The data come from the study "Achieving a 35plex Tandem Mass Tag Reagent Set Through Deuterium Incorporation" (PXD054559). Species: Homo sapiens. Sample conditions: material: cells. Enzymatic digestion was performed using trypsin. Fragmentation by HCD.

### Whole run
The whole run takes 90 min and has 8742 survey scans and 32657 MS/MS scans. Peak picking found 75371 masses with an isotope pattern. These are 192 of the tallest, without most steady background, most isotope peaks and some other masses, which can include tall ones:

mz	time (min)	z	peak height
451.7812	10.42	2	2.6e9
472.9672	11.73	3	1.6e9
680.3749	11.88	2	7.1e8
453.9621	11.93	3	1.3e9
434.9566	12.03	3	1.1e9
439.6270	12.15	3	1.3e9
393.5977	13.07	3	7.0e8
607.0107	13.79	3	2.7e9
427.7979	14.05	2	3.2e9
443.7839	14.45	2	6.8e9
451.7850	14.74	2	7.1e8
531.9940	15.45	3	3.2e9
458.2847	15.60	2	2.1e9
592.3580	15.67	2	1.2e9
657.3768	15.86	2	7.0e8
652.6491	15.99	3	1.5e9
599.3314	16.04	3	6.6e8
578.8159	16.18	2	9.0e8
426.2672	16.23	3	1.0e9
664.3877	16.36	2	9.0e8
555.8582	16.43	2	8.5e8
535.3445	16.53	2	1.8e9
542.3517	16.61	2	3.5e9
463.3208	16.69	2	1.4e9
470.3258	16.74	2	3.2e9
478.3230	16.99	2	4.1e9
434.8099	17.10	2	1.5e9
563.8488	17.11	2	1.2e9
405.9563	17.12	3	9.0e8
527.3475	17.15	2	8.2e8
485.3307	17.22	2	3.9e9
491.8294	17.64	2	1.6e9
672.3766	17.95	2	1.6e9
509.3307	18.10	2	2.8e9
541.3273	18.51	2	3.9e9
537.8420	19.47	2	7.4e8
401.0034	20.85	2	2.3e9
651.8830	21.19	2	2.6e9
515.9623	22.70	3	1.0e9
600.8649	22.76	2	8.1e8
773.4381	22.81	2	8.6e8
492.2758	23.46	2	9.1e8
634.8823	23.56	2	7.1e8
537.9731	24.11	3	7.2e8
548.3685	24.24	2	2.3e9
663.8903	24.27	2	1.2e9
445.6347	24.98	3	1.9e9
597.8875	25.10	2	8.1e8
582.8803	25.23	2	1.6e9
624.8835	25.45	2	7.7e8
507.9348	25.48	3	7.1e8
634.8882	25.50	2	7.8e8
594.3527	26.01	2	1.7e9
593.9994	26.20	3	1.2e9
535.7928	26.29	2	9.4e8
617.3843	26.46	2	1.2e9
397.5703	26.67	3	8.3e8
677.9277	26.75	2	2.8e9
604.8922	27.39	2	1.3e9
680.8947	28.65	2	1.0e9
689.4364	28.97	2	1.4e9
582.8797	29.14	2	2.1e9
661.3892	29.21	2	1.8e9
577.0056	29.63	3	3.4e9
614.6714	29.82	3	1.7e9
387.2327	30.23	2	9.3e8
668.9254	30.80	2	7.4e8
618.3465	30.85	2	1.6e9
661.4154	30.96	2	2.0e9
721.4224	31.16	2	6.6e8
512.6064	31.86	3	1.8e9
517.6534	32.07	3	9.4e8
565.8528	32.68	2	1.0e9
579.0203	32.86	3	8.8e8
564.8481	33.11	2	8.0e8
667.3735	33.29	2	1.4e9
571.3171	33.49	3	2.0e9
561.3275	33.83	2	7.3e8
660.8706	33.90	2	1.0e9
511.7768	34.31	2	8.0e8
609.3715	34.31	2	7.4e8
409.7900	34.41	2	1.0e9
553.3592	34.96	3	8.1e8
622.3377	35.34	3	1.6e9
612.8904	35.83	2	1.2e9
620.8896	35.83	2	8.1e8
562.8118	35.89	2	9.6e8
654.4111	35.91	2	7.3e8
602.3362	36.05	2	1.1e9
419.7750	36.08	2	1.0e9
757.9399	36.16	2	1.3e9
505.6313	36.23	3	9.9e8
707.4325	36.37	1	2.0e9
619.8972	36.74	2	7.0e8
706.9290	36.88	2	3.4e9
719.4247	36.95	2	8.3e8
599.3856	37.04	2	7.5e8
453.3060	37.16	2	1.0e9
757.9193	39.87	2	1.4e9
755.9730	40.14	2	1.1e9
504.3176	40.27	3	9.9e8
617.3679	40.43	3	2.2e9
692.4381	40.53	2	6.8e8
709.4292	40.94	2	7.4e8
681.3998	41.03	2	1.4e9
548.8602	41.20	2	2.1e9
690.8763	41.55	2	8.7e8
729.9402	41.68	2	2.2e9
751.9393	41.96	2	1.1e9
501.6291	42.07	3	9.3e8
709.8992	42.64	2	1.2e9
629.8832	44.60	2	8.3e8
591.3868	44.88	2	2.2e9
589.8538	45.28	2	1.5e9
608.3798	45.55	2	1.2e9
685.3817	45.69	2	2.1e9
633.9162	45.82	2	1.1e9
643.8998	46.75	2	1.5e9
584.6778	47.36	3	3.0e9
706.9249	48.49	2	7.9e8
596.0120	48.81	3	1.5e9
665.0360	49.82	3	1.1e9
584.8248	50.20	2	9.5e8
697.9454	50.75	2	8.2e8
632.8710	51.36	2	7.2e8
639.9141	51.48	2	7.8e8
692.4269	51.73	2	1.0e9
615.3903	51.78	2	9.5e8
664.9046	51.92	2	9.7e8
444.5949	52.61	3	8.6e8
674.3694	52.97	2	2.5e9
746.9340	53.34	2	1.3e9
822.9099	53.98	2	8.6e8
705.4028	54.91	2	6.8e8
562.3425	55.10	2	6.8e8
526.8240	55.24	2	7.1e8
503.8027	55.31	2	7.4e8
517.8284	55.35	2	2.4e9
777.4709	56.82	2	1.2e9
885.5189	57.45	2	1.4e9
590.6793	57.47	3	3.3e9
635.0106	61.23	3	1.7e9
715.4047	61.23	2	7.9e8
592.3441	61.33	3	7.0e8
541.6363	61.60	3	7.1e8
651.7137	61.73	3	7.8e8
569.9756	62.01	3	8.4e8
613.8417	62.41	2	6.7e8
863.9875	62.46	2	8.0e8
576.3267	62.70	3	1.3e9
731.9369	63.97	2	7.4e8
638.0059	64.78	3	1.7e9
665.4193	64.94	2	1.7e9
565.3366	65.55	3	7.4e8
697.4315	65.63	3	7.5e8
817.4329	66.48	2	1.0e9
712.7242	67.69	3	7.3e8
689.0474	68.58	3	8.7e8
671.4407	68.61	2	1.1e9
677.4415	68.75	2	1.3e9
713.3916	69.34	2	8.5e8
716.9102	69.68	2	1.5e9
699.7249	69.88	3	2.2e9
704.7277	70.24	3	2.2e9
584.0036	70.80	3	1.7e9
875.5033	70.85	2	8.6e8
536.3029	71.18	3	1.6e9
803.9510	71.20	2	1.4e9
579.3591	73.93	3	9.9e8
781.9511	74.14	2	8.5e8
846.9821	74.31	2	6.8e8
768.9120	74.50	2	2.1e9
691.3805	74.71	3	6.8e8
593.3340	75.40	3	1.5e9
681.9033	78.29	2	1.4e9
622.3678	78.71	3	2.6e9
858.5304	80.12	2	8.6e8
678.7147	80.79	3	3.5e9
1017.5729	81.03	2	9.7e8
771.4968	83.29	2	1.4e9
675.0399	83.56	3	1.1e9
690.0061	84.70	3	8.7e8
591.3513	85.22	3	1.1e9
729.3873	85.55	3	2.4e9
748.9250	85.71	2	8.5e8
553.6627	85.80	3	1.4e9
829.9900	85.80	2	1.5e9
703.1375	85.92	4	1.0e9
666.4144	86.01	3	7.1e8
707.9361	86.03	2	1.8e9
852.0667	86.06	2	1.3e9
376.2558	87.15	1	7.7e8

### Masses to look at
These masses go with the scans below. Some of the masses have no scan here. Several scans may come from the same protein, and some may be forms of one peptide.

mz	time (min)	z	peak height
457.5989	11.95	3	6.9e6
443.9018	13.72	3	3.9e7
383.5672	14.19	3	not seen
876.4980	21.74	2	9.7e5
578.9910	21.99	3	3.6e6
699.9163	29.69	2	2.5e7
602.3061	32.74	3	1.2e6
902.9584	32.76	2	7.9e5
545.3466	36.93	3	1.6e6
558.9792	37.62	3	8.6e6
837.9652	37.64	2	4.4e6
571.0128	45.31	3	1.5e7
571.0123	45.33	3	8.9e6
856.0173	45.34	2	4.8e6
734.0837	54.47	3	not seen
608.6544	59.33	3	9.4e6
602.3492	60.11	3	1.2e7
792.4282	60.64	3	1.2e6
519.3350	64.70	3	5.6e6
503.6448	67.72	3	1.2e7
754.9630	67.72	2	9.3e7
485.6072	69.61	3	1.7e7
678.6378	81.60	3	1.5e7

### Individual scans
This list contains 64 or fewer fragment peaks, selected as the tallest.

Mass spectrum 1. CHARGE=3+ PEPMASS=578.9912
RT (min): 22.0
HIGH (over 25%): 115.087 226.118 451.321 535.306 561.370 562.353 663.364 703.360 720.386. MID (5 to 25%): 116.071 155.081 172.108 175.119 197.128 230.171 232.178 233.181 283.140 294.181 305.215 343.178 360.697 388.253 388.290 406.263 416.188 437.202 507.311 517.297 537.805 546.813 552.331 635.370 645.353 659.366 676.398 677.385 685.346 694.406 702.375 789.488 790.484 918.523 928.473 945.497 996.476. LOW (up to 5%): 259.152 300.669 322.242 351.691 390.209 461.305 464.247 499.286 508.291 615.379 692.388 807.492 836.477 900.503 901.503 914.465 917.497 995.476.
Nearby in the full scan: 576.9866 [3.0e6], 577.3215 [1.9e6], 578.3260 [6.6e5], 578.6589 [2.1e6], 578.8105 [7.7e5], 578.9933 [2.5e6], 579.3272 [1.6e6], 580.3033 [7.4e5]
What each peak is: int(GP) (155.08), int(QGP) (283.14), cleaved tag (305.22), b1 (406.26), int(PQ[-17.0265]ID) (437.20), y1 (451.32), y6-H2O^2 (499.29), a2 (507.31), y6^2 (508.29), b2-H2O (517.30), b2 (535.31), y2-H2O (561.37), y2-NH3 (562.35), a3 (635.37), b3-H2O (645.35), b3 (663.36), y3-H2O (676.40), y3-NH3 (677.39), a4 (692.39), y3 (694.41), b4-H2O (702.38), b4-NH3 (703.36), b4 (720.39), y4-H2O (789.49), y4 (807.49), y5-NH3 (901.50), y5 (918.52), b6 (928.47)
Candidate peptides:
* [+304.2071]-TEQGPQ[-17.0265]IDQK[+304.2071], 0.70
* none of these, 0.30
Source protein: Retinaldehyde dehydrogenase 3 (ALDH1A3, P47895), if the peptide is right

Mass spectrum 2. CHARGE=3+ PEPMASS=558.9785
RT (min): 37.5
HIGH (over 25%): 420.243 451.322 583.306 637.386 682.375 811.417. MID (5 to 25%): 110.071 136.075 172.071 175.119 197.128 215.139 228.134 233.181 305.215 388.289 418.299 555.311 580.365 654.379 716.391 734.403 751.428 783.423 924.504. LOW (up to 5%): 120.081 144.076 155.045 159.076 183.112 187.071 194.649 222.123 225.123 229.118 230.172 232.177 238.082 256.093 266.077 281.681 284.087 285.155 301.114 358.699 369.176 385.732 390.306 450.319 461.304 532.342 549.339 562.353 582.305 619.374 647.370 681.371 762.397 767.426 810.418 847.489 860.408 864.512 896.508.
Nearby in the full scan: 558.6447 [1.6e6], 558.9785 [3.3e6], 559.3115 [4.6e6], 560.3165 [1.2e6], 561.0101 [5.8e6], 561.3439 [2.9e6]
What each peak is: Y immonium (136.08), int(NG-CO) (144.08), int(GE-CO) (159.08), int(NG) (172.07), int(GE) (187.07), int(IN) (228.13), int(VE) (229.12), y2-H2O^2 (281.68), int(ING) (285.16), int(NGE) (301.11), cleaved tag (305.22), b1 (420.24), y1 (451.32), a2 (555.31), y2-H2O (562.35), y2 (580.37), b2 (583.31), y3-H2O (619.37), y3 (637.39), a3 (654.38), b3 (682.38), y4-NH3 (734.40), y4 (751.43), a4 (783.42), b4 (811.42), y5-NH3 (847.49), y5 (864.51), a5 (896.51), b5 (924.50)
Candidate peptides:
* [+304.2071]-DYVEINGEK[+304.2071], 0.99
Source protein: Suppressor of tumorigenicity 14 protein (ST14, Q9Y5Y6)

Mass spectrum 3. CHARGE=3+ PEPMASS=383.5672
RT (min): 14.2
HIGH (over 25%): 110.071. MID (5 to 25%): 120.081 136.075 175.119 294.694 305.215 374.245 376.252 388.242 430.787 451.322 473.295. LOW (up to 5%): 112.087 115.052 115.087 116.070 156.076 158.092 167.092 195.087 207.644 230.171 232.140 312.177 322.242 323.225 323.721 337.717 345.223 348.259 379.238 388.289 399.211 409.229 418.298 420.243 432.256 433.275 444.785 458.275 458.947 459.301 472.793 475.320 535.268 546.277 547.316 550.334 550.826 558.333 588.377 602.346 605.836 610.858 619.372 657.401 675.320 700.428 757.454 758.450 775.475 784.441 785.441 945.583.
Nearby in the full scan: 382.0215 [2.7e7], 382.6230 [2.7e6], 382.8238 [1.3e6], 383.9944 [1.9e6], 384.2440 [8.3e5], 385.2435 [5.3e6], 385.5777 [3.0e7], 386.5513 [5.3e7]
What each peak is: H immonium (110.07), R-NH3 immonium (112.09), y1-NH3 (158.09), y1 (175.12), cleaved tag (305.22)
Candidate peptides:
* [+304.2071]-HPAPVPAR, 0.35
* [+304.2071]-QPPLPHR, 0.25
* none of these, 0.40
More than one sequence is compatible with the scan.
Source protein: Glucoside xylosyltransferase 2 (GXYLT2, A0PJZ3), if the peptide is right

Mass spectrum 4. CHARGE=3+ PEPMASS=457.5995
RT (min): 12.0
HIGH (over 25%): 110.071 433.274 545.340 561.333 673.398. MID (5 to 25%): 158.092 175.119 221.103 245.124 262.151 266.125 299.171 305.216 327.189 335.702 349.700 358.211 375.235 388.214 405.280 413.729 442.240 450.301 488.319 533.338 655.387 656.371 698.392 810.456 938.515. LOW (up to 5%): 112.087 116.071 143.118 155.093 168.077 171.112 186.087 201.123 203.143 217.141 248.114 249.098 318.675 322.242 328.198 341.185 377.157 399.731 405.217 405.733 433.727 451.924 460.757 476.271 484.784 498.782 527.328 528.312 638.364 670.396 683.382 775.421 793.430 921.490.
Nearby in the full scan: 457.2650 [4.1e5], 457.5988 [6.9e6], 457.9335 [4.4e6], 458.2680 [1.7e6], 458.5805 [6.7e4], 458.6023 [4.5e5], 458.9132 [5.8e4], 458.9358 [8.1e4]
What each peak is: H immonium (110.07), R-NH3 immonium (112.09), int(GI-CO) (143.12), y1-NH3 (158.09), int(GI) (171.11), y1 (175.12), int(QG) (186.09), int(LS) (201.12), y2-NH3 (245.12), y2 (262.15), int(QH) (266.13), int(QGI) (299.17), cleaved tag (305.22), y6-H2O^2 (328.20), b3-NH3^2 (341.19), b3^2 (349.70), y3-NH3 (358.21), y3 (375.24), b4-NH3^2 (405.22), a1 (405.28), y7^2 (405.73), b4^2 (413.73), b1 (433.27), b5-NH3^2 (433.73), b5^2 (442.24), prec-NH3^3 (451.92), y8-H2O^2 (460.76), y4 (488.32), b6^2 (498.78), y5-H2O (527.33), y5-NH3 (528.31), a2 (533.34), y5 (545.34), b2 (561.33), y6-H2O (655.39), y6-NH3 (656.37), a3 (670.40), y6 (673.40), b3 (698.39), y7-NH3 (793.43), y7 (810.46), y8-NH3 (921.49), y8 (938.52)
Candidate peptides:
* [+304.2071]-QQHQGILSR, 0.99
Source protein: Nuclear pore complex protein Nup153 (NUP153, P49790)

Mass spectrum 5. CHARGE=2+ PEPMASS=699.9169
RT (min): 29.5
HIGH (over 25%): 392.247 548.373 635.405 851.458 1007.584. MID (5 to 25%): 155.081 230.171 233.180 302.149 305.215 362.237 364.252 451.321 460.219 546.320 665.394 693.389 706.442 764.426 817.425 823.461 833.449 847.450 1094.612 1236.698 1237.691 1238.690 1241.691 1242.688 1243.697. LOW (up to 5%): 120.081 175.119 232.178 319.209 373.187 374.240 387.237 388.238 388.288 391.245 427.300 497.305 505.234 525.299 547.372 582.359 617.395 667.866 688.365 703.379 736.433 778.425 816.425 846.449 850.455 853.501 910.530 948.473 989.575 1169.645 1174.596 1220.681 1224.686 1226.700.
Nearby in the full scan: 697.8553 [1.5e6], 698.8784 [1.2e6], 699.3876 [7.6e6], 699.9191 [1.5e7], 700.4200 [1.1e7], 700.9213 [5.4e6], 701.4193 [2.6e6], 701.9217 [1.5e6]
What each peak is: F immonium (120.08), int(PG) (155.08), int(PGF) (302.15), cleaved tag (305.22), a1 (364.25), int(PGFA) (373.19), b1 (392.25), y1 (451.32), int(PGFAS) (460.22), b3 (546.32), y2 (548.37), y3-H2O (617.40), y3 (635.41), a4 (665.39), b4 (693.39), y4 (706.44), a5 (736.43), b5 (764.43), a6 (823.46), b6-H2O (833.45), b6 (851.46), y6 (910.53), y7-H2O (989.58), y7 (1007.58)
Candidate peptides:
* [+304.2071]-SPGFASPK[+304.2071], 0.99
Source protein: Nuclear pore complex protein Nup153 (NUP153, P49790)

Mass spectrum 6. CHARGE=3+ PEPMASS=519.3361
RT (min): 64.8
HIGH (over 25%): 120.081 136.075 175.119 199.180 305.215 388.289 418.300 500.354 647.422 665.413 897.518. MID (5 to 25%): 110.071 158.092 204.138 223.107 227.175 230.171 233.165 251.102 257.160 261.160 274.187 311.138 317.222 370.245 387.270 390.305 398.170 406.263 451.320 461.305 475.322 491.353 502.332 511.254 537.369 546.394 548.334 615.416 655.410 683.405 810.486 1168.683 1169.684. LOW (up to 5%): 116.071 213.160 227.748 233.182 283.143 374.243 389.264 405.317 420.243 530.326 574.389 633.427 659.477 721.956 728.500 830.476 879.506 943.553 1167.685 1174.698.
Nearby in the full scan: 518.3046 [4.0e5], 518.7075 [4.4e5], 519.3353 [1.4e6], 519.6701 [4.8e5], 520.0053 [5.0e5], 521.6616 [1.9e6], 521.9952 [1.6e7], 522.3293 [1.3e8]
What each peak is: F immonium (120.08), Y immonium (136.08), y1-NH3 (158.09), y1 (175.12), a2 (199.18), int(IV) (213.16), int(SY-CO) (223.11), b2 (227.18), int(FL-CO) (233.17), int(SY) (251.10), y2-NH3 (257.16), int(FL) (261.16), y2 (274.19), int(YF-CO) (283.14), cleaved tag (305.22), int(YF) (311.14), y3-NH3 (370.25), int(FLI) (374.24), y3 (387.27), int(SYF) (398.17), y4 (500.35), int(SYFL) (511.25), int(IK[+304.2071]) (546.39), int(IK[+304.2071]S-H2O) (615.42), int(IK[+304.2071]S) (633.43), y5 (647.42), b3 (659.48), y8^2 (665.41), int(K[+304.2071]SY) (683.41), y9^2 (721.96), b4-H2O (728.50), y6 (810.49), int(K[+304.2071]SYF) (830.48), y7-H2O (879.51), y7 (897.52)
Candidate peptides:
* LIK[+304.2071]SYFLIVR, 0.99
Source protein: Dynamin-1-like protein (DNM1L, O00429)

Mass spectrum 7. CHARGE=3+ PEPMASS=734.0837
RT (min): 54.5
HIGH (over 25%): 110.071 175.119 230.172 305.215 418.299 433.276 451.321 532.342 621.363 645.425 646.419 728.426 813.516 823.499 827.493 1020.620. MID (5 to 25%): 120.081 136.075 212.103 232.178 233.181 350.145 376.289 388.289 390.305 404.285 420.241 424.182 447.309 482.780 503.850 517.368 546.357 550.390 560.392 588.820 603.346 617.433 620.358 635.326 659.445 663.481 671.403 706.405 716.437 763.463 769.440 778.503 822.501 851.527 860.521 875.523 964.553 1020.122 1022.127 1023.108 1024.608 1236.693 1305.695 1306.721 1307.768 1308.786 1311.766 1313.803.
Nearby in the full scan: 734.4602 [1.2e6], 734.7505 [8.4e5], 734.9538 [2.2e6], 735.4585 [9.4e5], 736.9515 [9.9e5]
What each peak is: H immonium (110.07), Y immonium (136.08), int(PN) (212.10), cleaved tag (305.22), int(PDH) (350.15), a1 (390.31), b1 (418.30), int(PNPD) (424.18), y1 (451.32), y6^2 (482.78), b2 (532.34), y8^2 (588.82), a3 (617.43), b3 (645.43), y3 (671.40), y4 (728.43), b5 (813.52), y5 (827.49), y6 (964.55), b7 (1024.61), b9 (1236.69)
Candidate peptides:
* [+304.2071]-INLPAPNPDHVGGYK[+304.2071], 0.99
Source protein: Electrogenic aspartate/glutamate antiporter SLC25A13, mitochondrial (SLC25A13, Q9UJS0)

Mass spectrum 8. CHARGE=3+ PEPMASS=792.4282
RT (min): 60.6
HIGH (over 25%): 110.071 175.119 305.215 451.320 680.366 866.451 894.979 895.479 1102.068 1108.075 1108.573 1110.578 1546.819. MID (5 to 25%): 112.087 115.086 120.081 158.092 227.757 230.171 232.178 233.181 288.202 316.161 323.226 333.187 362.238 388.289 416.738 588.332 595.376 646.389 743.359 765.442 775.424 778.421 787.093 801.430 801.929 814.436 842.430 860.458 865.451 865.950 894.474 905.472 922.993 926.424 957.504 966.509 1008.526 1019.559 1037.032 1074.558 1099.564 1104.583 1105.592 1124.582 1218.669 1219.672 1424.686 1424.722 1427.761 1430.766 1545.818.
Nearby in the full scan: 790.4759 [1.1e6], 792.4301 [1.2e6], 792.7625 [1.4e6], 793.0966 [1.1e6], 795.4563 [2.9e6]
What each peak is: R-NH3 immonium (112.09), y1-NH3 (158.09), y1 (175.12), cleaved tag (305.22), y3-NH3 (316.16), y3 (333.19), b1 (362.24), b3 (588.33), y6 (646.39), y7 (775.42), b5-NH3 (814.44), b13^2 (865.45), y16^2 (894.47), y10 (1104.58)
Candidate peptides:
* [+304.2071]-GPESRPTELSLEELSISAR, 0.90
Source protein: Calcineurin-binding protein cabin-1 (CABIN1, Q9Y6J0)

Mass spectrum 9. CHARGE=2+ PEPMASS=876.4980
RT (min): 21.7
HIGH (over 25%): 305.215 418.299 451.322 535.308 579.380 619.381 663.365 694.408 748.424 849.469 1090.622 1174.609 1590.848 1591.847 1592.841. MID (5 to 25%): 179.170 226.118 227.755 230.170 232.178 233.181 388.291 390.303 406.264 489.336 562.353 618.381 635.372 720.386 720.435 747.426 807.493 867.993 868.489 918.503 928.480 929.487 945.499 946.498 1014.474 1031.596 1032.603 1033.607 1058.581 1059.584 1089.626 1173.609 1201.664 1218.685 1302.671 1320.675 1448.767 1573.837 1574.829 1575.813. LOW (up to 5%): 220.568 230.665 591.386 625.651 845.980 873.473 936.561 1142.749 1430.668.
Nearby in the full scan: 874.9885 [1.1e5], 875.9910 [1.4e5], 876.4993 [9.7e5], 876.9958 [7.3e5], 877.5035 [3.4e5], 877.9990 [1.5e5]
What each peak is: cleaved tag (305.22), b1 (406.26), y1 (451.32), b2 (535.31), y2-NH3 (562.35), y2 (579.38), a3 (635.37), b3 (663.37), y3 (694.41), b4 (720.39), y4 (807.49), b6-NH3 (928.48), b6 (945.50), y6 (1032.60), b7 (1058.58), y7 (1089.63), b8 (1173.61)
Candidate peptides:
* [+304.2071]-TEQGPQIDQK[+304.2071], 0.90
Source protein: Retinaldehyde dehydrogenase 3 (ALDH1A3, P47895)

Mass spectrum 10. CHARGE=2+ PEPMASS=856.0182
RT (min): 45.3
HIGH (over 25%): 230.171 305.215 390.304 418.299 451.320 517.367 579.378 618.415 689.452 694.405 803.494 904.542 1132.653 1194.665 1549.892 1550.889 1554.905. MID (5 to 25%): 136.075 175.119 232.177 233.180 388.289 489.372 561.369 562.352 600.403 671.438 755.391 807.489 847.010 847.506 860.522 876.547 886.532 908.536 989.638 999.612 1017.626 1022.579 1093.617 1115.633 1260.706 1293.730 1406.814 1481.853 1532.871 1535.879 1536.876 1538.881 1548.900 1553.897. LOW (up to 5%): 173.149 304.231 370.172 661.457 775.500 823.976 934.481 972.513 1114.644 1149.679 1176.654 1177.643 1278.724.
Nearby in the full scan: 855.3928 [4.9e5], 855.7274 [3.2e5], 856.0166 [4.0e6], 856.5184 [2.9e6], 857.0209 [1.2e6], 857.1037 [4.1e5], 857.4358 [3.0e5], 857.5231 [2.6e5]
What each peak is: cleaved tag (305.22), a1 (390.30), b1 (418.30), y1 (451.32), a2 (489.37), b2 (517.37), y2-H2O (561.37), y2-NH3 (562.35), y2 (579.38), b3-H2O (600.40), b3 (618.42), a4 (661.46), b4-H2O (671.44), b4 (689.45), y3 (694.41), a5 (775.50), b5 (803.49), y4 (807.49), prec-H2O^2 (847.01), prec-NH3^2 (847.51), a6 (876.55), b6-H2O (886.53), b6 (904.54), y5 (908.54), b7-H2O (999.61), b7 (1017.63), y6 (1022.58), y7 (1093.62), b8-H2O (1114.64), b8-NH3 (1115.63), b8 (1132.65), y8-H2O (1176.65), y8-NH3 (1177.64), y8 (1194.67), b9 (1260.71), y9 (1293.73)
Candidate peptides:
* [+304.2071]-LVTANTIDQK[+304.2071], 0.99
Source protein: Lymphoid-specific helicase (HELLS, Q9NRZ9)

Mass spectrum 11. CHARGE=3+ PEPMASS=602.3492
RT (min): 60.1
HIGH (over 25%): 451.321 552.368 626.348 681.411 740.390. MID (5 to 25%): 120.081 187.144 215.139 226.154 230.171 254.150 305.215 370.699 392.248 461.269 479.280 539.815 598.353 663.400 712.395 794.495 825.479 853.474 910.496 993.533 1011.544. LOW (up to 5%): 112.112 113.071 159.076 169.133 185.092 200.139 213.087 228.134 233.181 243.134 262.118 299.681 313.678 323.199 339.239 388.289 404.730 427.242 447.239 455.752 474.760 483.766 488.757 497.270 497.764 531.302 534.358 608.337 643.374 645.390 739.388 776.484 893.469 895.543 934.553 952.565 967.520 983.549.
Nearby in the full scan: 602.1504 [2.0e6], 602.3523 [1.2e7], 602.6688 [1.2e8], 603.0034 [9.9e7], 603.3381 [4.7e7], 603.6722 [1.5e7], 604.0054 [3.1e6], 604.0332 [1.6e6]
What each peak is: F immonium (120.08), int(GT) (159.08), int(TI-CO) (187.14), int(NL-CO) (200.14), int(TI) (215.14), int(NL) (228.13), int(IE) (243.13), int(FN) (262.12), cleaved tag (305.22), b1 (392.25), y1 (451.32), b2-H2O (461.27), b2 (479.28), y2-H2O (534.36), y2 (552.37), a3 (598.35), b3-H2O (608.34), b3 (626.35), y3-H2O (663.40), y3 (681.41), a4 (712.40), b4 (740.39), y4-H2O (776.48), y4 (794.50), a5 (825.48), b5 (853.47), b6-NH3 (893.47), y5 (895.54), b6 (910.50), y6-H2O (934.55), y6 (952.57), a7 (983.55), b7-H2O (993.53), b7 (1011.54)
Candidate peptides:
* [+304.2071]-SSFNLGTIETK[+304.2071], 0.99
Source protein: Nuclear pore complex protein Nup153 (NUP153, P49790)

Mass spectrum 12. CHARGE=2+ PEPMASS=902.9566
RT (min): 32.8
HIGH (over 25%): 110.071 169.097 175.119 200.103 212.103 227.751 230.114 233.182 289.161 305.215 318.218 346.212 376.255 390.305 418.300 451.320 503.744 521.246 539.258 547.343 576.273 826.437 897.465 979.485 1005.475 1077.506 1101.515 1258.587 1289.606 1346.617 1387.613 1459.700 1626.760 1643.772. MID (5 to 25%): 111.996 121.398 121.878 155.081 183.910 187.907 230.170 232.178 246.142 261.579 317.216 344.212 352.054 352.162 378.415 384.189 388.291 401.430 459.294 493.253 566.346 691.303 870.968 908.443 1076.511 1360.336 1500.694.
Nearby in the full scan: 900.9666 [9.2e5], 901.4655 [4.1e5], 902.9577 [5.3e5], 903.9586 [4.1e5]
What each peak is: cleaved tag (305.22), a1 (390.31), b1 (418.30), y1 (451.32), b2 (547.34), y2 (566.35), y4 (826.44), y5 (897.47), b6 (908.44), b7 (979.49), y9 (1258.59), y10 (1387.61)
Candidate peptides:
* [+304.2071]-LEC[+57.0215]GGSAMEDK[+304.2071], 0.99
Source protein: Retinaldehyde dehydrogenase 3 (ALDH1A3, P47895)

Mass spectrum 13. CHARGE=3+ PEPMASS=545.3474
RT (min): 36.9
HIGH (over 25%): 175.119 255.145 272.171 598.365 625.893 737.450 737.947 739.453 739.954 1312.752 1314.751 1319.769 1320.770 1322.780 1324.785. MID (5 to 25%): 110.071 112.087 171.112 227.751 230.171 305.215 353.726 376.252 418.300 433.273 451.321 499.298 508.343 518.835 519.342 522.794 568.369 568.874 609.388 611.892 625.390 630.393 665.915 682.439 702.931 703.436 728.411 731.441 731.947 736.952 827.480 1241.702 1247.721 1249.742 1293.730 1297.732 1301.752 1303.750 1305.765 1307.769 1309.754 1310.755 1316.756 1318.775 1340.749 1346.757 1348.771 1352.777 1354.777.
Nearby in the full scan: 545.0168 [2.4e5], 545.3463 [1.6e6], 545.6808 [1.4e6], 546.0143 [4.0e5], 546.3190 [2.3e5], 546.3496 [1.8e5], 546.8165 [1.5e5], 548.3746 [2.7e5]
What each peak is: R-NH3 immonium (112.09), y1 (175.12), y2-NH3 (255.15), y2 (272.17), cleaved tag (305.22), b1 (376.25), y4 (499.30), b4^2 (518.84), b5^2 (568.37), y5 (598.37), b6^2 (625.39)
Candidate peptides:
* [+304.2071]-AK[+304.2071]VEVNIPR, 0.90
Source protein: Protein pelota homolog (PELO, Q9BRX2)

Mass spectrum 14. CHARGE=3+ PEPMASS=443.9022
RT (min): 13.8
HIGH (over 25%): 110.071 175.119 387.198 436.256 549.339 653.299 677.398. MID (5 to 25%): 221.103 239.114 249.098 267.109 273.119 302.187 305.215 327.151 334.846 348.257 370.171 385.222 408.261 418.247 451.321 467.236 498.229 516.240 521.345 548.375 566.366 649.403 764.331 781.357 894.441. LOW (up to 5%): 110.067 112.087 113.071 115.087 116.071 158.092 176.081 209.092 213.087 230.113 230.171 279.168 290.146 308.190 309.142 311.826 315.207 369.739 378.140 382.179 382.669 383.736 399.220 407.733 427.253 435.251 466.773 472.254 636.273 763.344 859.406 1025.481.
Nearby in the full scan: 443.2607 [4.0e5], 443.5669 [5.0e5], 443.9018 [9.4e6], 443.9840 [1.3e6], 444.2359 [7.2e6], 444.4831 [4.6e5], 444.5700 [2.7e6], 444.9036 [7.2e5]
What each peak is: H immonium (110.07), R-NH3 immonium (112.09), y1-NH3 (158.09), y1 (175.12), int(PD) (213.09), int(HE-CO) (239.11), int(HE-H2O) (249.10), int(HE) (267.11), y2-NH3 (273.12), y2 (290.15), cleaved tag (305.22), y5^2 (327.15), y3-NH3 (370.17), y6-H2O^2 (382.18), y6-NH3^2 (382.67), y3 (387.20), b4-NH3^2 (399.22), b4^2 (407.73), a1 (408.26), b1 (436.26), b5^2 (472.25), y4-H2O (498.23), y4 (516.24), a2 (521.35), b2 (549.34), y5-NH3 (636.27), a3 (649.40), y5 (653.30), b3 (677.40), y6-H2O (763.34), y6-NH3 (764.33), y6 (781.36), y7 (894.44)
Candidate peptides:
* [+304.2071]-MLQHEPDR, 0.99
Source protein: Protein pelota homolog (PELO, Q9BRX2)

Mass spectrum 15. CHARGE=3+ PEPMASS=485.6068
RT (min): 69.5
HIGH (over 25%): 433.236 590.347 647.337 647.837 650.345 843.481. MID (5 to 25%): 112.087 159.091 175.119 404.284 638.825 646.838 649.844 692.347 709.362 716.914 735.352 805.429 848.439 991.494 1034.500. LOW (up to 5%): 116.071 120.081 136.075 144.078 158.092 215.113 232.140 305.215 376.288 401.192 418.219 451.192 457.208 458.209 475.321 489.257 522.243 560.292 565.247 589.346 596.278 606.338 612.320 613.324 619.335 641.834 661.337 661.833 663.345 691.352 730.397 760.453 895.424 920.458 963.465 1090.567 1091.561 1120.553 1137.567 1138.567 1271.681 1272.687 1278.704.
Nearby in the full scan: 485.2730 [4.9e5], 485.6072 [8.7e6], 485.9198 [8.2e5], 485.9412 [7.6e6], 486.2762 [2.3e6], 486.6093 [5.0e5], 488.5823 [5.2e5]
What each peak is: R-NH3 immonium (112.09), y1-NH3 (158.09), W immonium (159.09), y1 (175.12), y2-NH3 (215.11), y2 (232.14), cleaved tag (305.22), a1 (376.29), y3-NH3 (401.19), b1 (404.28), y3 (418.22), b2 (475.32), y4 (489.26), y5 (560.29), y7 (730.40), y8 (843.48), y9-NH3 (963.47), y10-NH3 (1034.50)
Candidate peptides:
* [+304.2071]-VADIGLAAWGR plus a sodium ion in place of a proton (+21.982 Da), site not determined, 0.90
Source protein: Adenosylhomocysteinase (AHCY, P23526)

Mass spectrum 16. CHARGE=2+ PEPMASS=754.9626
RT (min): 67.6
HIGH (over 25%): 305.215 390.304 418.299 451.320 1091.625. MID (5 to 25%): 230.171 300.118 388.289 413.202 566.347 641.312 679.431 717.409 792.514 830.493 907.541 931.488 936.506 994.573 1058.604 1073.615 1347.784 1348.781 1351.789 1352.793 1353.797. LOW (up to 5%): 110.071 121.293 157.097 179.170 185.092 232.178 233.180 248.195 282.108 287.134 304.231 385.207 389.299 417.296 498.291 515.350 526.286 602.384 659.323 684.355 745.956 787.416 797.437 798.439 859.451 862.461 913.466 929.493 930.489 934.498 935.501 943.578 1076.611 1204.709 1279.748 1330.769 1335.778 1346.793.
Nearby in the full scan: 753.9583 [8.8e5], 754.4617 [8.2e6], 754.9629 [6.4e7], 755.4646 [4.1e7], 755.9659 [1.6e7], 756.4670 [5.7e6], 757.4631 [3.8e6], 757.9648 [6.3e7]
What each peak is: int(PS-CO) (157.10), int(PS) (185.09), int(PSD-H2O) (282.11), int(PSD) (300.12), cleaved tag (305.22), a1 (390.30), int(PSDL) (413.20), b1 (418.30), y1 (451.32), b2 (515.35), int(PSDLL) (526.29), y2 (566.35), b3 (602.38), int(PSDLLD) (641.31), y3 (679.43), b4 (717.41), prec-H2O^2 (745.96), y4 (792.51), b5 (830.49), y5 (907.54), b6 (943.58), y6 (994.57), b7 (1058.60), y7-H2O (1073.62), y7 (1091.63)
Candidate peptides:
* [+304.2071]-IPSDLLDK[+304.2071], 0.99
Source protein: GRB10-interacting GYF protein 2 (GIGYF2, Q6Y7W6)

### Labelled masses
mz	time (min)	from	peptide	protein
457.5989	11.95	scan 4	[+304.2071]-QQHQGILSR	NUP153
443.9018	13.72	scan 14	[+304.2071]-MLQHEPDR	PELO
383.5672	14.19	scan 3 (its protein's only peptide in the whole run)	[+304.2071]-HPAPVPAR (only a guess)	GXYLT2, if the peptide is right (rests on one peptide)
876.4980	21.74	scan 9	[+304.2071]-TEQGPQIDQK[+304.2071]	ALDH1A3
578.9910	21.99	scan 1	[+304.2071]-TEQGPQ[-17.0265]IDQK[+304.2071] (uncertain)	ALDH1A3, if the peptide is right
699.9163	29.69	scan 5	[+304.2071]-SPGFASPK[+304.2071]	NUP153
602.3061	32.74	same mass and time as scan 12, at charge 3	[+304.2071]-LEC[+57.0215]GGSAMEDK[+304.2071]	ALDH1A3
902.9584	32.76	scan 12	[+304.2071]-LEC[+57.0215]GGSAMEDK[+304.2071]	ALDH1A3
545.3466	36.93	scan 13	[+304.2071]-AK[+304.2071]VEVNIPR	PELO
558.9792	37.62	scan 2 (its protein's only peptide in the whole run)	[+304.2071]-DYVEINGEK[+304.2071]	ST14 (rests on one peptide)
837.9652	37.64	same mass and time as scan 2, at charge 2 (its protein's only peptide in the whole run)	[+304.2071]-DYVEINGEK[+304.2071]	ST14 (rests on one peptide)
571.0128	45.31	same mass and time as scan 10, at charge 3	[+304.2071]-LVTANTIDQK[+304.2071]	HELLS
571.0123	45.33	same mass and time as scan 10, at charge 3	[+304.2071]-LVTANTIDQK[+304.2071]	HELLS
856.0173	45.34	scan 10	[+304.2071]-LVTANTIDQK[+304.2071]	HELLS
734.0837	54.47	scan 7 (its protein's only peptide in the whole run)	[+304.2071]-INLPAPNPDHVGGYK[+304.2071]	SLC25A13 (rests on one peptide)
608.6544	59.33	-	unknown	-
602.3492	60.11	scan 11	[+304.2071]-SSFNLGTIETK[+304.2071]	NUP153
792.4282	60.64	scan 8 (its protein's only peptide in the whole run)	[+304.2071]-GPESRPTELSLEELSISAR	CABIN1 (rests on one peptide)
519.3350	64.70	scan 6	LIK[+304.2071]SYFLIVR	DNM1L
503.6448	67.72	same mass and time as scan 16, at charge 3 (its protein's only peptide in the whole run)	[+304.2071]-IPSDLLDK[+304.2071]	GIGYF2 (rests on one peptide)
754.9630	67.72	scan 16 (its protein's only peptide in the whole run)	[+304.2071]-IPSDLLDK[+304.2071]	GIGYF2 (rests on one peptide)
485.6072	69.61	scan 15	[+304.2071]-VADIGLAAWGR, carrying a sodium ion in place of a proton (+21.982 Da) at an undetermined site	AHCY
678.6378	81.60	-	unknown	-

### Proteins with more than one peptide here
- Scans 4, 5 and 11: 3 peptides of Nuclear pore complex protein Nup153 (NUP153, P49790). These scans cover residues 34-42, 614-621 and 1046-1056 of its 1475 residues.
- Scans 9 and 12: 2 peptides of Retinaldehyde dehydrogenase 3 (ALDH1A3, P47895). These scans cover residues 351-360 and 379-389 of its 512 residues. Scan 1 may belong here too.
- Scans 13 and 14: 2 peptides of Protein pelota homolog (PELO, Q9BRX2). These scans cover residues 161-169 and 284-291 of its 385 residues.